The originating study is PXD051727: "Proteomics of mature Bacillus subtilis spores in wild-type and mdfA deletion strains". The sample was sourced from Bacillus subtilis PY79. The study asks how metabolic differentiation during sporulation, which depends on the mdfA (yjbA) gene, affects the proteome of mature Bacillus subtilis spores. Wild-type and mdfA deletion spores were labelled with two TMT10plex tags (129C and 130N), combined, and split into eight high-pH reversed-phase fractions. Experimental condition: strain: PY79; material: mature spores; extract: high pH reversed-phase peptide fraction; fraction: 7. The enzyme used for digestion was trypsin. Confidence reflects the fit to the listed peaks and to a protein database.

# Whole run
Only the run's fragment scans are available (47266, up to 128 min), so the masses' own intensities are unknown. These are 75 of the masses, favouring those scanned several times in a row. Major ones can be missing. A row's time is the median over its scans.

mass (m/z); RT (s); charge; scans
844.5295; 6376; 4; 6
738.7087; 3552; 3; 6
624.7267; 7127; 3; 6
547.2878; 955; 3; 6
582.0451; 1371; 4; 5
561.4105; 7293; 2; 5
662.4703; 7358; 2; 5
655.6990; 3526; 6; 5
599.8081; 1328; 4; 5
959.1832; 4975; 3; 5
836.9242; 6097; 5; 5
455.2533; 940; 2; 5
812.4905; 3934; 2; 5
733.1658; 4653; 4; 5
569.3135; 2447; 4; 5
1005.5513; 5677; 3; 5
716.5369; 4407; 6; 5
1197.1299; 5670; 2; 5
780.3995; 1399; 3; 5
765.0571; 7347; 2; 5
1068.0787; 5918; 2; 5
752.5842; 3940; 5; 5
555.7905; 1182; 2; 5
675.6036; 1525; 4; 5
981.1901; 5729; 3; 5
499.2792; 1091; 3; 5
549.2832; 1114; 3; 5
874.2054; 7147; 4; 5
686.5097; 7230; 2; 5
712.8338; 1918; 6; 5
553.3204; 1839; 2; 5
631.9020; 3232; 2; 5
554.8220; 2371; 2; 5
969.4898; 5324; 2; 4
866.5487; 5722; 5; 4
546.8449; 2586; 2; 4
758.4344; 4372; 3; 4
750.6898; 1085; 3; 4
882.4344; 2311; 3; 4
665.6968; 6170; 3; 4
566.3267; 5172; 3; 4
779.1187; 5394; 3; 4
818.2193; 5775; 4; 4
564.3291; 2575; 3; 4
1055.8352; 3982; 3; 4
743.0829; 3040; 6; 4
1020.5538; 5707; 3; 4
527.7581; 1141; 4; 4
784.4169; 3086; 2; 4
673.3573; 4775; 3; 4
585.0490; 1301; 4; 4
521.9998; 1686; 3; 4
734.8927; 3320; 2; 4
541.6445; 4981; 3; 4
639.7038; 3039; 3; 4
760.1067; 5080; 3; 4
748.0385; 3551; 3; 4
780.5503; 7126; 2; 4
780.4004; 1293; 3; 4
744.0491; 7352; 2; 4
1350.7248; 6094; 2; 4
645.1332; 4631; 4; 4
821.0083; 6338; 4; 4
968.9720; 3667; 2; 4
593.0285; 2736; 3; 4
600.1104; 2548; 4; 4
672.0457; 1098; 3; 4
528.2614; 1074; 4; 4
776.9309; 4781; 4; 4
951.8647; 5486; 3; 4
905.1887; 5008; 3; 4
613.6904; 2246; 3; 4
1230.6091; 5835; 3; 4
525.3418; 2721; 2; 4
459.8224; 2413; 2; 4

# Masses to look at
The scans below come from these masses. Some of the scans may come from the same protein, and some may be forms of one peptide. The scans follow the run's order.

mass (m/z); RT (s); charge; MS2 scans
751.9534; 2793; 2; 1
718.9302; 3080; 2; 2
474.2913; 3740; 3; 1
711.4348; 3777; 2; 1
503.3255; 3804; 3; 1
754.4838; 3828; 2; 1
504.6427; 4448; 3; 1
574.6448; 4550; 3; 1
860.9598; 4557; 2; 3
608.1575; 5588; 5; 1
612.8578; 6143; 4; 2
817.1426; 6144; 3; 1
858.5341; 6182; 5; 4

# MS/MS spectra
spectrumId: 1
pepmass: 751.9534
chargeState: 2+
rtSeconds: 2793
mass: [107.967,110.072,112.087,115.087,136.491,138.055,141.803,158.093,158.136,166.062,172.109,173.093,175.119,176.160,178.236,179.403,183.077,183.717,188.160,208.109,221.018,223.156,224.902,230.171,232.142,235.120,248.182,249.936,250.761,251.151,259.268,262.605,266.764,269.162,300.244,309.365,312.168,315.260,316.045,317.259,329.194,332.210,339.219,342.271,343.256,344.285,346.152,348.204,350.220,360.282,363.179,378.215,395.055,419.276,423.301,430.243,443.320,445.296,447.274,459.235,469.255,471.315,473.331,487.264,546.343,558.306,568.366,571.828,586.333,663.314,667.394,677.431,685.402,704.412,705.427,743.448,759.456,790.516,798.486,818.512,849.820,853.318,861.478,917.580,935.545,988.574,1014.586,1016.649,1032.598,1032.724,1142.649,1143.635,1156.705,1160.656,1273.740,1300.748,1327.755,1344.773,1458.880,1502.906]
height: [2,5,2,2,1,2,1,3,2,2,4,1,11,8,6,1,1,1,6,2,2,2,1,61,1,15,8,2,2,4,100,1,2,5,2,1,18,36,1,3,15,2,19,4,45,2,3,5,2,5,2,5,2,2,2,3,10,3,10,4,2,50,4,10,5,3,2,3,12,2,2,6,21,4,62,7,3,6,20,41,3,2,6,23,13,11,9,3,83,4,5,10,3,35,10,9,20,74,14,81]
What each peak is:
  175.119 y1+ +R
  232.142 y2+ +G
  329.194 y3+ +P
  430.243 y4+ +T
  487.264 y5+ +G
  586.333 y6+ +V
  685.402 y7+ +V
  798.486 y8+ +L
  935.545 y9+ +H
  1032.598 y10+ +P
  1160.656 y11+ +Q
  343.256 b1+ +(tmt)-I
  471.315 b2+ +Q
  568.366 b3+ +P
  705.427 b4+ +H
  818.512 b5+ +L
  917.580 b6+ +V
  1016.649 b7+ +V
  158.093 y1-NH3+
  312.168 y3-NH3+
  469.255 y5-H2O+
  667.394 y7-H2O+
  1014.586 y10-H2O+
  1142.649 y11-H2O+
  1143.635 y11-NH3+
  571.828 y11-H2O++
  1156.705 b9-H2O+
  315.260 a1+
  443.320 a2+
  677.431 a4+
  790.516 a5+
  743.448 parent-NH3++
  1502.906 parent+
  223.156 int HL-CO
  235.120 int PH
  251.151 int HL
  348.204 int PHL
  350.220 int HLV
  363.179 int QPH
  447.274 int PHLV
  546.343 int PHLVV
  110.072 imm(H)
  112.087 imm(R-NH3)
  230.171 cleaved tag
Best match: (tmt)-IQPHLVVGTPGR
Certainty: 99%
Source protein: DEAD-box ATP-dependent RNA helicase CshB (cshB, P54475)

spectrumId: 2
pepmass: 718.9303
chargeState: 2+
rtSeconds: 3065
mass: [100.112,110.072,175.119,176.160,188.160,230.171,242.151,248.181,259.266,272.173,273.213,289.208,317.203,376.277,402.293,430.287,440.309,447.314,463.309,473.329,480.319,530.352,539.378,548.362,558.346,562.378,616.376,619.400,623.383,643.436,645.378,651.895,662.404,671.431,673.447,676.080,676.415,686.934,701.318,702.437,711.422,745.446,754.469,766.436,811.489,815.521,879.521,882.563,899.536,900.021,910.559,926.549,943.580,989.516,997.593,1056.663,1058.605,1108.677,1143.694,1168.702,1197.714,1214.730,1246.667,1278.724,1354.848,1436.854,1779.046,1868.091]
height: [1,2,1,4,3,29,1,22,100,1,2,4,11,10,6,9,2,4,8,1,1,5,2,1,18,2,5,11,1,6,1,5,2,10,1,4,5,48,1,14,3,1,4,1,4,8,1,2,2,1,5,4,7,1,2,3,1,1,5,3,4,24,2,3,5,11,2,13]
What each peak is:
  376.277 y1+ +K(tmt)
  463.309 y2+ +S
  562.378 y3+ +V
  619.400 y4+ +G
  766.436 y5+ +M(ox)
  879.521 y6+ +L
  317.203 b1+ +(tmt)-S
  430.287 b2+ +I
  558.346 b3+ +Q
  671.431 b4+ +L
  702.437 y5-CH4SO+
  815.521 y6-CH4SO+
  943.580 y7-CH4SO+
  1056.663 y8-CH4SO+
  754.469 b5-CH4SO+
  811.489 b6-CH4SO+
  910.559 b7-CH4SO+
  997.593 b8-CH4SO+
  289.208 a1+
  402.293 a2+
  530.352 a3+
  643.436 a4+
  686.934 parent-CH4SO++
  1436.854 parent+
  230.171 cleaved tag
Best match: (tmt)-SIQLM(ox)GVSK(tmt)
Certainty: 99%
Source protein: Glucose uptake protein GlcU (glcU, P40420)

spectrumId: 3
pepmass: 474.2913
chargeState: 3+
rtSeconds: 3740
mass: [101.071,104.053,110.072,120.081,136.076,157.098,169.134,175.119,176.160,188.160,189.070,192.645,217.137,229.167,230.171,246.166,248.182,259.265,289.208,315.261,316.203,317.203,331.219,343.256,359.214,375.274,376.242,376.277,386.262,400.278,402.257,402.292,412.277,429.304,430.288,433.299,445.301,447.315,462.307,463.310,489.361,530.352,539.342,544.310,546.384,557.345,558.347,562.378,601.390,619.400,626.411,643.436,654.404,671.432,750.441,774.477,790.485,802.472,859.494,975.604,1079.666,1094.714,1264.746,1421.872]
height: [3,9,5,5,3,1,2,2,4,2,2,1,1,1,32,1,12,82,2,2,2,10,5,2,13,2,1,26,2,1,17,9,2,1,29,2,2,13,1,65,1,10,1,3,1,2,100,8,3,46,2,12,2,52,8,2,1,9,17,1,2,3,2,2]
Relative to scan 2, the neutral mass is about 15.99 Da lighter. The peaks in common include that scan's b1+, b2+, b3+, b4+, y1+, y2+, y3+ and y4+. Shifted by that mass: that scan's y5+ to 750.441.
What each peak is:
  376.277 y1+ +K(tmt)
  463.310 y2+ +S
  562.378 y3+ +V
  619.400 y4+ +G
  750.441 y5+ +M
  317.203 b1+ +(tmt)-S
  430.288 b2+ +I
  558.347 b3+ +Q
  671.432 b4+ +L
  802.472 b5+ +M
  859.494 b6+ +G
  445.301 y2-H2O+
  601.390 y4-H2O+
  412.277 b2-H2O+
  654.404 b4-NH3+
  289.208 a1+
  402.292 a2+
  530.352 a3+
  643.436 a4+
  774.477 a5+
  157.098 int GV
  189.070 int MG
  101.071 imm(Q)
  104.053 imm(M)
  230.171 cleaved tag
Best match: (tmt)-SIQLMGVSK(tmt)
Certainty: 99%
Source protein: Glucose uptake protein GlcU (glcU, P40420)

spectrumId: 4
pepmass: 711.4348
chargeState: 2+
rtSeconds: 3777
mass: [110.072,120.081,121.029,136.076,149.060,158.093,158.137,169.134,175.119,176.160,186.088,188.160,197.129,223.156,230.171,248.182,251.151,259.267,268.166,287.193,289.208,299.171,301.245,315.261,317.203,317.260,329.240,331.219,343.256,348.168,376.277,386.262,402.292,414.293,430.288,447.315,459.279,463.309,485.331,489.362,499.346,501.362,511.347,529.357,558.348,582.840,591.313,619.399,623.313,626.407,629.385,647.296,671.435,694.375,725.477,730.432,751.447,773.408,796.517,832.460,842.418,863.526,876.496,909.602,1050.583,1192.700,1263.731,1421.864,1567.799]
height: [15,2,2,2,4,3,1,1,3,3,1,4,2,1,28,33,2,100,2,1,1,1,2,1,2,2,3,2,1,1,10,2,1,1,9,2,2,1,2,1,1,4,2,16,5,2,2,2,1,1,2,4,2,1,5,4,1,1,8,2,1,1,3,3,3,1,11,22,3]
What each peak is:
  376.277 y1+ +K(tmt)
  463.309 y2+ +S
  619.399 y4+ +GV
  863.526 y6+ +LM
  317.203 b1+ +(tmt)-S
  430.288 b2+ +I
  558.348 b3+ +Q
  671.435 b4+ +L
  289.208 a1+
  402.292 a2+
  230.171 cleaved tag
Best match: (tmt)-SIQLMGVSK(tmt) as its M+1 isotope
Certainty: 85%
Source protein: Glucose uptake protein GlcU (glcU, P40420)

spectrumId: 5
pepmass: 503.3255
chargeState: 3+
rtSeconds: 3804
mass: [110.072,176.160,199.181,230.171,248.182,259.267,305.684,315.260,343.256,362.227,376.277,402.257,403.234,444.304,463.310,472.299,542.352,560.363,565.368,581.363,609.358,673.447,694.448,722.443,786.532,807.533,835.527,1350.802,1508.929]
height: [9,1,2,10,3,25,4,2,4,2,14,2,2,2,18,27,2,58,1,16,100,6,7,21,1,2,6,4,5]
What each peak is:
  376.277 y1+ +K(tmt)
  463.310 y2+ +S
  560.363 y3+ +P
  673.447 y4+ +I
  786.532 y5+ +L
  343.256 b1+ +(tmt)-I
  472.299 b2+ +E
  609.358 b3+ +H
  722.443 b4+ +I
  835.527 b5+ +L
  542.352 y3-H2O+
  315.260 a1+
  444.304 a2+
  581.363 a3+
  694.448 a4+
  807.533 a5+
  110.072 imm(H)
  230.171 cleaved tag
Best match: (tmt)-IEHILIPSK(tmt)
Certainty: 99%
Source protein: DEAD-box ATP-dependent RNA helicase CshB (cshB, P54475)

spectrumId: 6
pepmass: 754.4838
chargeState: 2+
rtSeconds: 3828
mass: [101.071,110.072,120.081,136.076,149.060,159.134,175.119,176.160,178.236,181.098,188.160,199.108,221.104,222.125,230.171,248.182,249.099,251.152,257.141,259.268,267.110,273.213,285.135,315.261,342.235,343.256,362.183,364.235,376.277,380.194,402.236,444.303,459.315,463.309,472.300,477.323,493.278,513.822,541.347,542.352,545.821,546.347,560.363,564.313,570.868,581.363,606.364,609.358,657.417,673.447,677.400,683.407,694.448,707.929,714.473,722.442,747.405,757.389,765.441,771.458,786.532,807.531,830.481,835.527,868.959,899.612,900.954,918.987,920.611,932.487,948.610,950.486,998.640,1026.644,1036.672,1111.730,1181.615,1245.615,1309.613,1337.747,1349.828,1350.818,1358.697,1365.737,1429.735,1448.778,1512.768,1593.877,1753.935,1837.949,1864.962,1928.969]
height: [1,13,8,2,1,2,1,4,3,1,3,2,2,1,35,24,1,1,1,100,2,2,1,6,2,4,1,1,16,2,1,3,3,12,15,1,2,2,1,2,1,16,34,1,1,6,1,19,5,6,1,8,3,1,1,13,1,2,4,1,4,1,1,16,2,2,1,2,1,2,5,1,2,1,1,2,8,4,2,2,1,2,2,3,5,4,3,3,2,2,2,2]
The same neutral mass as scan 5, at another charge and at about the same time. Shared peaks include scan 5's b3+, b4+, b5+, y1+, y2+, y3+, y4+ and y5+.
What each peak is:
  376.277 y1+ +K(tmt)
  463.309 y2+ +S
  560.363 y3+ +P
  673.447 y4+ +I
  786.532 y5+ +L
  899.612 y6+ +I
  1036.672 y7+ +H
  343.256 b1+ +(tmt)-I
  472.300 b2+ +E
  609.358 b3+ +H
  722.442 b4+ +I
  835.527 b5+ +L
  948.610 b6+ +I
  542.352 y3-H2O+
  315.261 a1+
  444.303 a2+
  581.363 a3+
  694.448 a4+
  807.531 a5+
  920.611 a6+
  362.183 int EHI-H2O
  364.235 int HIL
  380.194 int EHI
  477.323 int HILI
  493.278 int EHIL
  110.072 imm(H)
  230.171 cleaved tag
Best match: (tmt)-IEHILIPSK(tmt)
Certainty: 99%
Source protein: DEAD-box ATP-dependent RNA helicase CshB (cshB, P54475)

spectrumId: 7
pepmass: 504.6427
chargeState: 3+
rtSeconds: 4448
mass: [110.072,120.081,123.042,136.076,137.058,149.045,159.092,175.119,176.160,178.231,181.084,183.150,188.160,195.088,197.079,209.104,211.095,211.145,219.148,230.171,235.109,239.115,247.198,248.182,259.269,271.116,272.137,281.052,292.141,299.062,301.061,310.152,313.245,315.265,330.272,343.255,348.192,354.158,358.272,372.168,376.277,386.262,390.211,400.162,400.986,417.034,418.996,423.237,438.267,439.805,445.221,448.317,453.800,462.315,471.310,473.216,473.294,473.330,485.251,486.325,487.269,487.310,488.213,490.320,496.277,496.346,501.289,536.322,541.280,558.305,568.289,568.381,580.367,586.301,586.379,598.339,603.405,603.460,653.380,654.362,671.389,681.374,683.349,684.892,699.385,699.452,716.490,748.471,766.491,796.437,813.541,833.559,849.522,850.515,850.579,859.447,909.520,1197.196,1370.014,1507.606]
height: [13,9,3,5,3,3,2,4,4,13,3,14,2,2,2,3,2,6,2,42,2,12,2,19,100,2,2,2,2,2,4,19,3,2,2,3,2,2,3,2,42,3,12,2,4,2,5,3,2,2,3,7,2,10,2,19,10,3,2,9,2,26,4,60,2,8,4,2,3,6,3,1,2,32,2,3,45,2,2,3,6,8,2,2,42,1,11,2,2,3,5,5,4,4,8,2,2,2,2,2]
What each peak is:
  376.277 y1+ +K(tmt)
  490.320 y2+ +N
  603.405 y3+ +L
  716.490 y4+ +L
  813.541 y5+ +P
  239.115 b2+ +TH
  310.152 b3+ +A
  473.216 b4+ +Y
  586.301 b5+ +L
  699.385 b6+ +L
  796.437 b7+ +P
  909.520 b8+ +L
  473.294 y2-NH3+
  586.379 y3-NH3+
  292.141 b3-H2O+
  568.289 b5-H2O+
  681.374 b6-H2O+
  445.221 a4+
  558.305 a5+
  671.389 a6+
  183.150 int LP-CO
  209.104 int HA
  211.145 int LP
  235.109 int AY
  348.192 int AYL
  372.168 int HAY
  485.251 int HAYL
  110.072 imm(H)
  136.076 imm(Y)
  230.171 cleaved tag
Best match: THAYLLPLLNK(tmt)
Certainty: 99%
Source protein: DEAD-box ATP-dependent RNA helicase CshB (cshB, P54475)

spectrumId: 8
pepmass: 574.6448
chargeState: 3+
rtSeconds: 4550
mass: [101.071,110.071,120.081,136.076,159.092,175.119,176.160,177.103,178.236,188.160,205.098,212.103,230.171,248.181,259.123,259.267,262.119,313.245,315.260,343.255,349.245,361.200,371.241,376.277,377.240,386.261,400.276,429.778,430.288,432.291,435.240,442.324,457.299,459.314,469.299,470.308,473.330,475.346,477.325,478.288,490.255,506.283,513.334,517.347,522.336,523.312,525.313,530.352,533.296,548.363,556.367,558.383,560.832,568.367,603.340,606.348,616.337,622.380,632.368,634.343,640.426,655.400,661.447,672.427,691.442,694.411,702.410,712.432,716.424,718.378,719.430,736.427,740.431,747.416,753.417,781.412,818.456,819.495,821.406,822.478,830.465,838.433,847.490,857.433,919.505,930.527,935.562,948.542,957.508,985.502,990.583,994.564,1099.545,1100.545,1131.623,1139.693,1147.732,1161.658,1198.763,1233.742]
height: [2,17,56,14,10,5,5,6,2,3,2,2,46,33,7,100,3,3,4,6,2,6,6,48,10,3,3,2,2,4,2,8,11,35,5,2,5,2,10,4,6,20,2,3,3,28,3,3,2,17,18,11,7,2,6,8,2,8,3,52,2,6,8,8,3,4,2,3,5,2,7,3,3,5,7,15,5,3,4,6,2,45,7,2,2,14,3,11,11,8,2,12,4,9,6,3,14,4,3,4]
What each peak is:
  376.277 y1+ +K(tmt)
  523.312 y2+ +M(ox)
  622.380 y3+ +V
  736.427 y4+ +N
  377.240 b1+ +(tmt)-F
  506.283 b2+ +E
  634.343 b3+ +Q
  781.412 b4+ +F
  838.433 b5+ +G
  985.502 b6+ +F
  1099.545 b7+ +N
  459.314 y2-CH4SO+
  558.383 y3-CH4SO+
  672.427 y4-CH4SO+
  819.495 y5-CH4SO+
  616.337 b3-H2O+
  821.406 b5-NH3+
  349.245 a1+
  478.288 a2+
  606.348 a3+
  753.417 a4+
  957.508 a6+
  101.071 imm(Q)
  120.081 imm(F)
  230.171 cleaved tag
  1100.545 b7+ M+1
Best match: (tmt)-FEQFGFNVM(ox)K(tmt) as its M+1 isotope
Certainty: 99%
Source protein: Uncharacterized protein YpiP (ypiP, P54171)

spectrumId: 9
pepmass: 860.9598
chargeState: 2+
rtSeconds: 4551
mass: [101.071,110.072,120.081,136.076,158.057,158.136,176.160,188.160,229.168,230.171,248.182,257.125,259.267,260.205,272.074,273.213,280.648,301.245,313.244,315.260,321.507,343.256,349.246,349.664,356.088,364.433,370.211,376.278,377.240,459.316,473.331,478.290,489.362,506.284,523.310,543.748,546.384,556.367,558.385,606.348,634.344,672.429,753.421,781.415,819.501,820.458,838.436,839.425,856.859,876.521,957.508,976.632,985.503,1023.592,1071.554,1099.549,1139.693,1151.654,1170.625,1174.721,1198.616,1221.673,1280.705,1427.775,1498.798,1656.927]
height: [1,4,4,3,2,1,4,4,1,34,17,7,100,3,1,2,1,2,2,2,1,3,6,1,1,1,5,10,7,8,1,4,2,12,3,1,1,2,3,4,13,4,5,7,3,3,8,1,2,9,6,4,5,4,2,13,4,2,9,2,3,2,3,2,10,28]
What each peak is:
  376.278 y1+ +K(tmt)
  523.310 y2+ +M(ox)
  377.240 b1+ +(tmt)-F
  506.284 b2+ +E
  634.344 b3+ +Q
  781.415 b4+ +F
  838.436 b5+ +G
  985.503 b6+ +F
  1099.549 b7+ +N
  1198.616 b8+ +V
  459.316 y2-CH4SO+
  558.385 y3-CH4SO+
  672.429 y4-CH4SO+
  819.501 y5-CH4SO+
  876.521 y6-CH4SO+
  1023.592 y7-CH4SO+
  1151.654 y8-CH4SO+
  349.246 a1+
  478.290 a2+
  606.348 a3+
  753.421 a4+
  957.508 a6+
  1071.554 a7+
  1170.625 a8+
  101.071 imm(Q)
  120.081 imm(F)
  230.171 cleaved tag
Best match: (tmt)-FEQFGFNVM(ox)K(tmt)
Certainty: 99%
Source protein: Uncharacterized protein YpiP (ypiP, P54171)

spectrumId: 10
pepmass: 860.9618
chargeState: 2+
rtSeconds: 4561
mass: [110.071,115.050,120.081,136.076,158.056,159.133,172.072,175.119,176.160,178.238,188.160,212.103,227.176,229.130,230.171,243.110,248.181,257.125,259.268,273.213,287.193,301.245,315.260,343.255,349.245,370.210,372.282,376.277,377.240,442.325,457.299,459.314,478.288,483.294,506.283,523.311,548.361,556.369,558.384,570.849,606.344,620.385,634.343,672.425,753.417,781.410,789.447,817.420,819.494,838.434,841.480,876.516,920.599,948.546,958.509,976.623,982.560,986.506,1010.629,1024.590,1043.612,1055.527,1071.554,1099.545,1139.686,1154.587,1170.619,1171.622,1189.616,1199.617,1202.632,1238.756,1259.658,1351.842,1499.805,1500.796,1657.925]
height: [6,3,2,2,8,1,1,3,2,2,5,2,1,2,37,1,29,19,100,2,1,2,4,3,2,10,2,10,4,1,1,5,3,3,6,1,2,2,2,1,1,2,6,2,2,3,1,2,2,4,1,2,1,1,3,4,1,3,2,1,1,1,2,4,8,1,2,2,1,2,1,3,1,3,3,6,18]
Same precursor as scan 9 and at about the same time. Recurring here: that scan's b1+, b2+, b3+, b4+, b5+, b7+, y1+ and y2+.
What each peak is:
  376.277 y1+ +K(tmt)
  523.311 y2+ +M(ox)
  377.240 b1+ +(tmt)-F
  506.283 b2+ +E
  634.343 b3+ +Q
  781.410 b4+ +F
  838.434 b5+ +G
  1099.545 b7+ +FN
  459.314 y2-CH4SO+
  558.384 y3-CH4SO+
  672.425 y4-CH4SO+
  819.494 y5-CH4SO+
  876.516 y6-CH4SO+
  349.245 a1+
  478.288 a2+
  606.344 a3+
  753.417 a4+
  1071.554 a7+
  120.081 imm(F)
  230.171 cleaved tag
Best match: (tmt)-FEQFGFNVM(ox)K(tmt)
Certainty: 90%
Source protein: Uncharacterized protein YpiP (ypiP, P54171)

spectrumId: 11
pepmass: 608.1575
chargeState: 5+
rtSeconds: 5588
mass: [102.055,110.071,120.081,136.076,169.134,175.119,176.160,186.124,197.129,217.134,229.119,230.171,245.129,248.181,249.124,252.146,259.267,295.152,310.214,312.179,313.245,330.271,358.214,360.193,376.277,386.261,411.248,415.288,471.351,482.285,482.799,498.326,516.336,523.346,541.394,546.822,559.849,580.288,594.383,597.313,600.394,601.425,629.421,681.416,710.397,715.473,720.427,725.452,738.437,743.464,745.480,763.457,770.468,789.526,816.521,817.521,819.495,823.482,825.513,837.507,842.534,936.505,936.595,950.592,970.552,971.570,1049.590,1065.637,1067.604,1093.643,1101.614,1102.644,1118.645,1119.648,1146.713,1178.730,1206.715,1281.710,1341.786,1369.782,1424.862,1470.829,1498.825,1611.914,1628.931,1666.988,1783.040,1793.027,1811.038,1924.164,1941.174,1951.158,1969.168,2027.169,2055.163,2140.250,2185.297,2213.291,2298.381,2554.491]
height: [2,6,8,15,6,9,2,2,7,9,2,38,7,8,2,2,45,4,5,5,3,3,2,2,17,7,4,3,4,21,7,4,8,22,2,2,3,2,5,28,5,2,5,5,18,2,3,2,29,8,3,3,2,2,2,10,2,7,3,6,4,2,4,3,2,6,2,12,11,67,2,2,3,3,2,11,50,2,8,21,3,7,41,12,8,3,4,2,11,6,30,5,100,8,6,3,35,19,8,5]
What each peak is:
  175.119 y1+ +R
  312.179 y2+ +H
  411.248 y3+ +V
  482.285 y4+ +A
  597.313 y5+ +D
  710.397 y6+ +I
  823.482 y7+ +I
  970.552 y8+ +F
  1067.604 y9+ +P
  1424.862 y10+ +K(tmt)
  1666.988 y12+ +EL
  817.521 b3+ +(tmt)-ETK(tmt)
  482.799 b4++ +F
  1093.643 b5+ +E
  1206.715 b6+ +L
  1369.782 b7+ +Y
  1498.825 b8+ +E
  1611.914 b9+ +L
  1969.168 b10+ +K(tmt)
  2213.291 b12+ +PF
  738.437 b12+++
  2554.491 b15+ +IID
  295.152 y2-NH3+
  580.288 y5-NH3+
  1049.590 y9-H2O+
  2055.163 y15-NH3+
  1101.614 y16-NH3++
  1951.158 b10-H2O+
  789.526 a3+
  1065.637 a5+
  1178.730 a6+
  1341.786 a7+
  1470.829 a8+
  1941.174 a10+
  2185.297 a12+
  217.134 int PF-CO
  229.119 int ID
  245.129 int PF
  358.214 int PFI
  471.351 int LK(tmt)
  600.394 int ELK(tmt)
  715.473 int LK(tmt)PF
  763.457 int YELK(tmt)
  102.055 imm(E)
  110.071 imm(H)
  120.081 imm(F)
  136.076 imm(Y)
  230.171 cleaved tag
Best match: (tmt)-ETK(tmt)FELYELK(tmt)PFIIDAVHR as its M+1 isotope
Certainty: 99%
Source protein: DEAD-box ATP-dependent RNA helicase CshB (cshB, P54475)

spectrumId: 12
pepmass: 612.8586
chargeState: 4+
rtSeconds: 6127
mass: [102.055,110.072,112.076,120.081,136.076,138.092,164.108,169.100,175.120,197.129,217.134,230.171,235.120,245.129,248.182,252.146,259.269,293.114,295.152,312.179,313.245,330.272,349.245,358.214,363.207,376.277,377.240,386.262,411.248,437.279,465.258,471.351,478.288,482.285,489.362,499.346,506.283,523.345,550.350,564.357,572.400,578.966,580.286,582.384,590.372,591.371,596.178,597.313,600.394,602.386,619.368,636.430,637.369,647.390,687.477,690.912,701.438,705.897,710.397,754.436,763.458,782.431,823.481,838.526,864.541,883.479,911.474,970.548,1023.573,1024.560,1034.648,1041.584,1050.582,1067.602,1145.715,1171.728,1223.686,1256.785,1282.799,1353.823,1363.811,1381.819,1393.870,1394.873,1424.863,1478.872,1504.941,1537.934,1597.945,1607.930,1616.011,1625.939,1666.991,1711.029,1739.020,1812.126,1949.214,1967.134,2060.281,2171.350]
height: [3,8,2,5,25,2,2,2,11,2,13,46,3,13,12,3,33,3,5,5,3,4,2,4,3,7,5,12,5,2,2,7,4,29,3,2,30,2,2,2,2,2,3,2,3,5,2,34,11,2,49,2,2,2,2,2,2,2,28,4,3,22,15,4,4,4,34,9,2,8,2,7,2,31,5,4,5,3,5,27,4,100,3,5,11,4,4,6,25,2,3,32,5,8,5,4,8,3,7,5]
What each peak is:
  175.120 y1+ +R
  312.179 y2+ +H
  411.248 y3+ +V
  482.285 y4+ +A
  597.313 y5+ +D
  710.397 y6+ +I
  823.481 y7+ +I
  970.548 y8+ +F
  1067.602 y9+ +P
  1424.863 y10+ +K(tmt)
  1537.934 y11+ +L
  1666.991 y12+ +E
  377.240 b1+ +(tmt)-F
  506.283 b2+ +E
  619.368 b3+ +L
  782.431 b4+ +Y
  911.474 b5+ +E
  1024.560 b6+ +L
  1381.819 b7+ +K(tmt)
  1478.872 b8+ +P
  1625.939 b9+ +F
  1739.020 b10+ +I
  1967.134 b12+ +ID
  295.152 y2-NH3+
  465.258 y4-NH3+
  580.286 y5-NH3+
  1050.582 y9-NH3+
  1363.811 b7-H2O+
  1607.930 b9-H2O+
  349.245 a1+
  478.288 a2+
  591.371 a3+
  754.436 a4+
  883.479 a5+
  1353.823 a7+
  1597.945 a9+
  1711.029 a10+
  217.134 int PF-CO
  245.129 int PF
  293.114 int YE
  358.214 int PFI
  471.351 int LK(tmt)
  582.384 int ELK(tmt)-H2O
  600.394 int ELK(tmt)
  602.386 int K(tmt)PF
  763.458 int YELK(tmt)
  102.055 imm(E)
  110.072 imm(H)
  120.081 imm(F)
  136.076 imm(Y)
  230.171 cleaved tag
Best match: (tmt)-FELYELK(tmt)PFIIDAVHR
Certainty: 99%
Source protein: DEAD-box ATP-dependent RNA helicase CshB (cshB, P54475)

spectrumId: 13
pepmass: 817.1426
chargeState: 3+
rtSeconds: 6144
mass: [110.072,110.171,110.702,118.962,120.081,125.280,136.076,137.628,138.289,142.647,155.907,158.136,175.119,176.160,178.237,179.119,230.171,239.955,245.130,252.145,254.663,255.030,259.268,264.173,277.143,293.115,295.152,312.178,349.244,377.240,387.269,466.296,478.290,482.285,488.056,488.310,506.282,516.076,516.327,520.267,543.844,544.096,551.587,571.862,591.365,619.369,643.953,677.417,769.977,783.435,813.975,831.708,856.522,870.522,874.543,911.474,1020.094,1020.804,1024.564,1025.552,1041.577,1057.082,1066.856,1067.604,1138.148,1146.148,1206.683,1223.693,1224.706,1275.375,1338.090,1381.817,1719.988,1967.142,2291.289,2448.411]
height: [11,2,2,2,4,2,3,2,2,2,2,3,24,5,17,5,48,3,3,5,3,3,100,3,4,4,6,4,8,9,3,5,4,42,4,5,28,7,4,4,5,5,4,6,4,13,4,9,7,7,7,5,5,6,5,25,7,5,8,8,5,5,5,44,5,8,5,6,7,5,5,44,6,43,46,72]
What each peak is:
  175.119 y1+ +R
  312.178 y2+ +H
  482.285 y4+ +AV
  1067.604 y9+
  377.240 b1+ +(tmt)-F
  506.282 b2+ +E
  619.369 b3+ +L
  911.474 b5+ +YE
  1024.564 b6+ +L
  1381.817 b7+ +K(tmt)
  1967.142 b12+
  295.152 y2-NH3+
  349.244 a1+
  478.290 a2+
  1224.706 parent++
  2448.411 parent+
  110.072 imm(H)
  120.081 imm(F)
  136.076 imm(Y)
  230.171 cleaved tag
Best match: (tmt)-FELYELK(tmt)PFIIDAVHR as its M+1 isotope
Certainty: 99%
Source protein: DEAD-box ATP-dependent RNA helicase CshB (cshB, P54475)

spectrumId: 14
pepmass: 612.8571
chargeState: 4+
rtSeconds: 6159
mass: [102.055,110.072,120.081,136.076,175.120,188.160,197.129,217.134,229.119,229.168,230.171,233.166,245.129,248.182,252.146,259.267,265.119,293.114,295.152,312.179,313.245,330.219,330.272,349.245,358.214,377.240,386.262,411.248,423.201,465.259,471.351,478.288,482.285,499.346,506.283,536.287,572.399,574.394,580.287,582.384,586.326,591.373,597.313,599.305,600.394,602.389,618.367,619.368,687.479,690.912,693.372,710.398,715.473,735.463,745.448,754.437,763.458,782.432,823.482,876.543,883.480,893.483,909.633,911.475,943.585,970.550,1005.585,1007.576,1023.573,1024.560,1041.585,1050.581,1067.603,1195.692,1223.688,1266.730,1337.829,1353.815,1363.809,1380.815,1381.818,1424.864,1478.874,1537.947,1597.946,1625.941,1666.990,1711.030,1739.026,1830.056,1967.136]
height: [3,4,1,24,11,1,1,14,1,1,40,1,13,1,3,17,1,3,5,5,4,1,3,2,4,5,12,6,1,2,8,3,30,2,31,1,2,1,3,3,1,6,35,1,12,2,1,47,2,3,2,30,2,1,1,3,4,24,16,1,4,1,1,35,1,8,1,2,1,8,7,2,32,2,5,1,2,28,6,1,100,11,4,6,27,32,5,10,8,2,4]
Same precursor as scan 12. The peaks in common include scan 12's y5+, y6+, y7+, y8+, y9+, y10+, y11+ and y12+.
What each peak is:
  175.120 y1+ +R
  312.179 y2+ +H
  411.248 y3+ +V
  482.285 y4+ +A
  597.313 y5+ +D
  710.398 y6+ +I
  823.482 y7+ +I
  970.550 y8+ +F
  1067.603 y9+ +P
  1424.864 y10+ +K(tmt)
  1537.947 y11+ +L
  1666.990 y12+ +E
  1830.056 y13+ +Y
  377.240 b1+ +(tmt)-F
  506.283 b2+ +E
  619.368 b3+ +L
  782.432 b4+ +Y
  911.475 b5+ +E
  1024.560 b6+ +L
  1381.818 b7+ +K(tmt)
  1478.874 b8+ +P
  1625.941 b9+ +F
  1739.026 b10+ +I
  1967.136 b12+ +ID
  295.152 y2-NH3+
  465.259 y4-NH3+
  580.287 y5-NH3+
  693.372 y6-NH3+
  1050.581 y9-NH3+
  1363.809 b7-H2O+
  349.245 a1+
  478.288 a2+
  591.373 a3+
  754.437 a4+
  883.480 a5+
  1353.815 a7+
  1597.946 a9+
  1711.030 a10+
  217.134 int PF-CO
  229.119 int ID
  245.129 int PF
  265.119 int YE-CO
  293.114 int YE
  358.214 int PFI
  423.201 int DAVH
  471.351 int LK(tmt)
  582.384 int ELK(tmt)-H2O
  586.326 int PFIID
  600.394 int ELK(tmt)
  602.389 int K(tmt)PF
  715.473 int LK(tmt)PF
  763.458 int YELK(tmt)
  102.055 imm(E)
  110.072 imm(H)
  120.081 imm(F)
  136.076 imm(Y)
  230.171 cleaved tag
Best match: (tmt)-FELYELK(tmt)PFIIDAVHR
Certainty: 99%
Source protein: DEAD-box ATP-dependent RNA helicase CshB (cshB, P54475)

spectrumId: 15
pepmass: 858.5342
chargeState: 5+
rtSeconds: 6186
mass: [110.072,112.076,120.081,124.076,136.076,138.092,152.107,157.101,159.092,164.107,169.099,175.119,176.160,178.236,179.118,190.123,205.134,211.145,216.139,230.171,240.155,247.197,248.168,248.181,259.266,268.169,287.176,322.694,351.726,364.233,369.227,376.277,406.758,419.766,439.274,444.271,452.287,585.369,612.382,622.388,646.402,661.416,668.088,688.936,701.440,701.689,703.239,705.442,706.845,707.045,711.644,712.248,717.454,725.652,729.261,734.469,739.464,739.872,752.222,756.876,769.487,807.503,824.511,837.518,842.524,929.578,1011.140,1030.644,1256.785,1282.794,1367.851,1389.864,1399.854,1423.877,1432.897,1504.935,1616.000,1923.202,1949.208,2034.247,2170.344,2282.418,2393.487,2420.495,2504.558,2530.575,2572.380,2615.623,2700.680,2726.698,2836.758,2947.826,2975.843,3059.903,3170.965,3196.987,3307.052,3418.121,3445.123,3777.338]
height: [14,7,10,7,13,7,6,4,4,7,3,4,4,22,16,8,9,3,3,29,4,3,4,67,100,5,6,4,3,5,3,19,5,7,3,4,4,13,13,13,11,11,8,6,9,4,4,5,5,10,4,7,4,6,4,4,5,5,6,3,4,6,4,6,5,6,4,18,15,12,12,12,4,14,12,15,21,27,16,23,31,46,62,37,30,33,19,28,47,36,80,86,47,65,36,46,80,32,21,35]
What each peak is: no assignments
Best match: unidentified

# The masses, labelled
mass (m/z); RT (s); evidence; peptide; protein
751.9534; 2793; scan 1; (tmt)-IQPHLVVGTPGR; cshB
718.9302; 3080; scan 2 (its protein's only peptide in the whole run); (tmt)-SIQLM(ox)GVSK(tmt); glcU (rests on one peptide)
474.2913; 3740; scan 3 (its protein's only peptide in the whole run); (tmt)-SIQLMGVSK(tmt); glcU (rests on one peptide)
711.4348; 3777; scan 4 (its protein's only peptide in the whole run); (tmt)-SIQLMGVSK(tmt) as its M+1 isotope; glcU (rests on one peptide)
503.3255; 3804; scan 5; (tmt)-IEHILIPSK(tmt); cshB
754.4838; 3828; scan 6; (tmt)-IEHILIPSK(tmt); cshB
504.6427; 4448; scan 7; THAYLLPLLNK(tmt); cshB
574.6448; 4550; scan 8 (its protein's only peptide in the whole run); (tmt)-FEQFGFNVM(ox)K(tmt) as its M+1 isotope; ypiP (rests on one peptide)
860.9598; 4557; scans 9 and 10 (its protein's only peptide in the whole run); (tmt)-FEQFGFNVM(ox)K(tmt); ypiP (rests on one peptide)
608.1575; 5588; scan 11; (tmt)-ETK(tmt)FELYELK(tmt)PFIIDAVHR as its M+1 isotope; cshB
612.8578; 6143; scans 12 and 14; (tmt)-FELYELK(tmt)PFIIDAVHR; cshB
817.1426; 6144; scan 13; (tmt)-FELYELK(tmt)PFIIDAVHR as its M+1 isotope; cshB
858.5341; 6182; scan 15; no label; -

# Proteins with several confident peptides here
- Scans 1, 5, 6, 7, 11, 12, 13 and 14: 5 peptides of DEAD-box ATP-dependent RNA helicase CshB (cshB, P54475). These scans cover residues 3-21, 55-65, 124-135 and 220-228 of its 438 residues.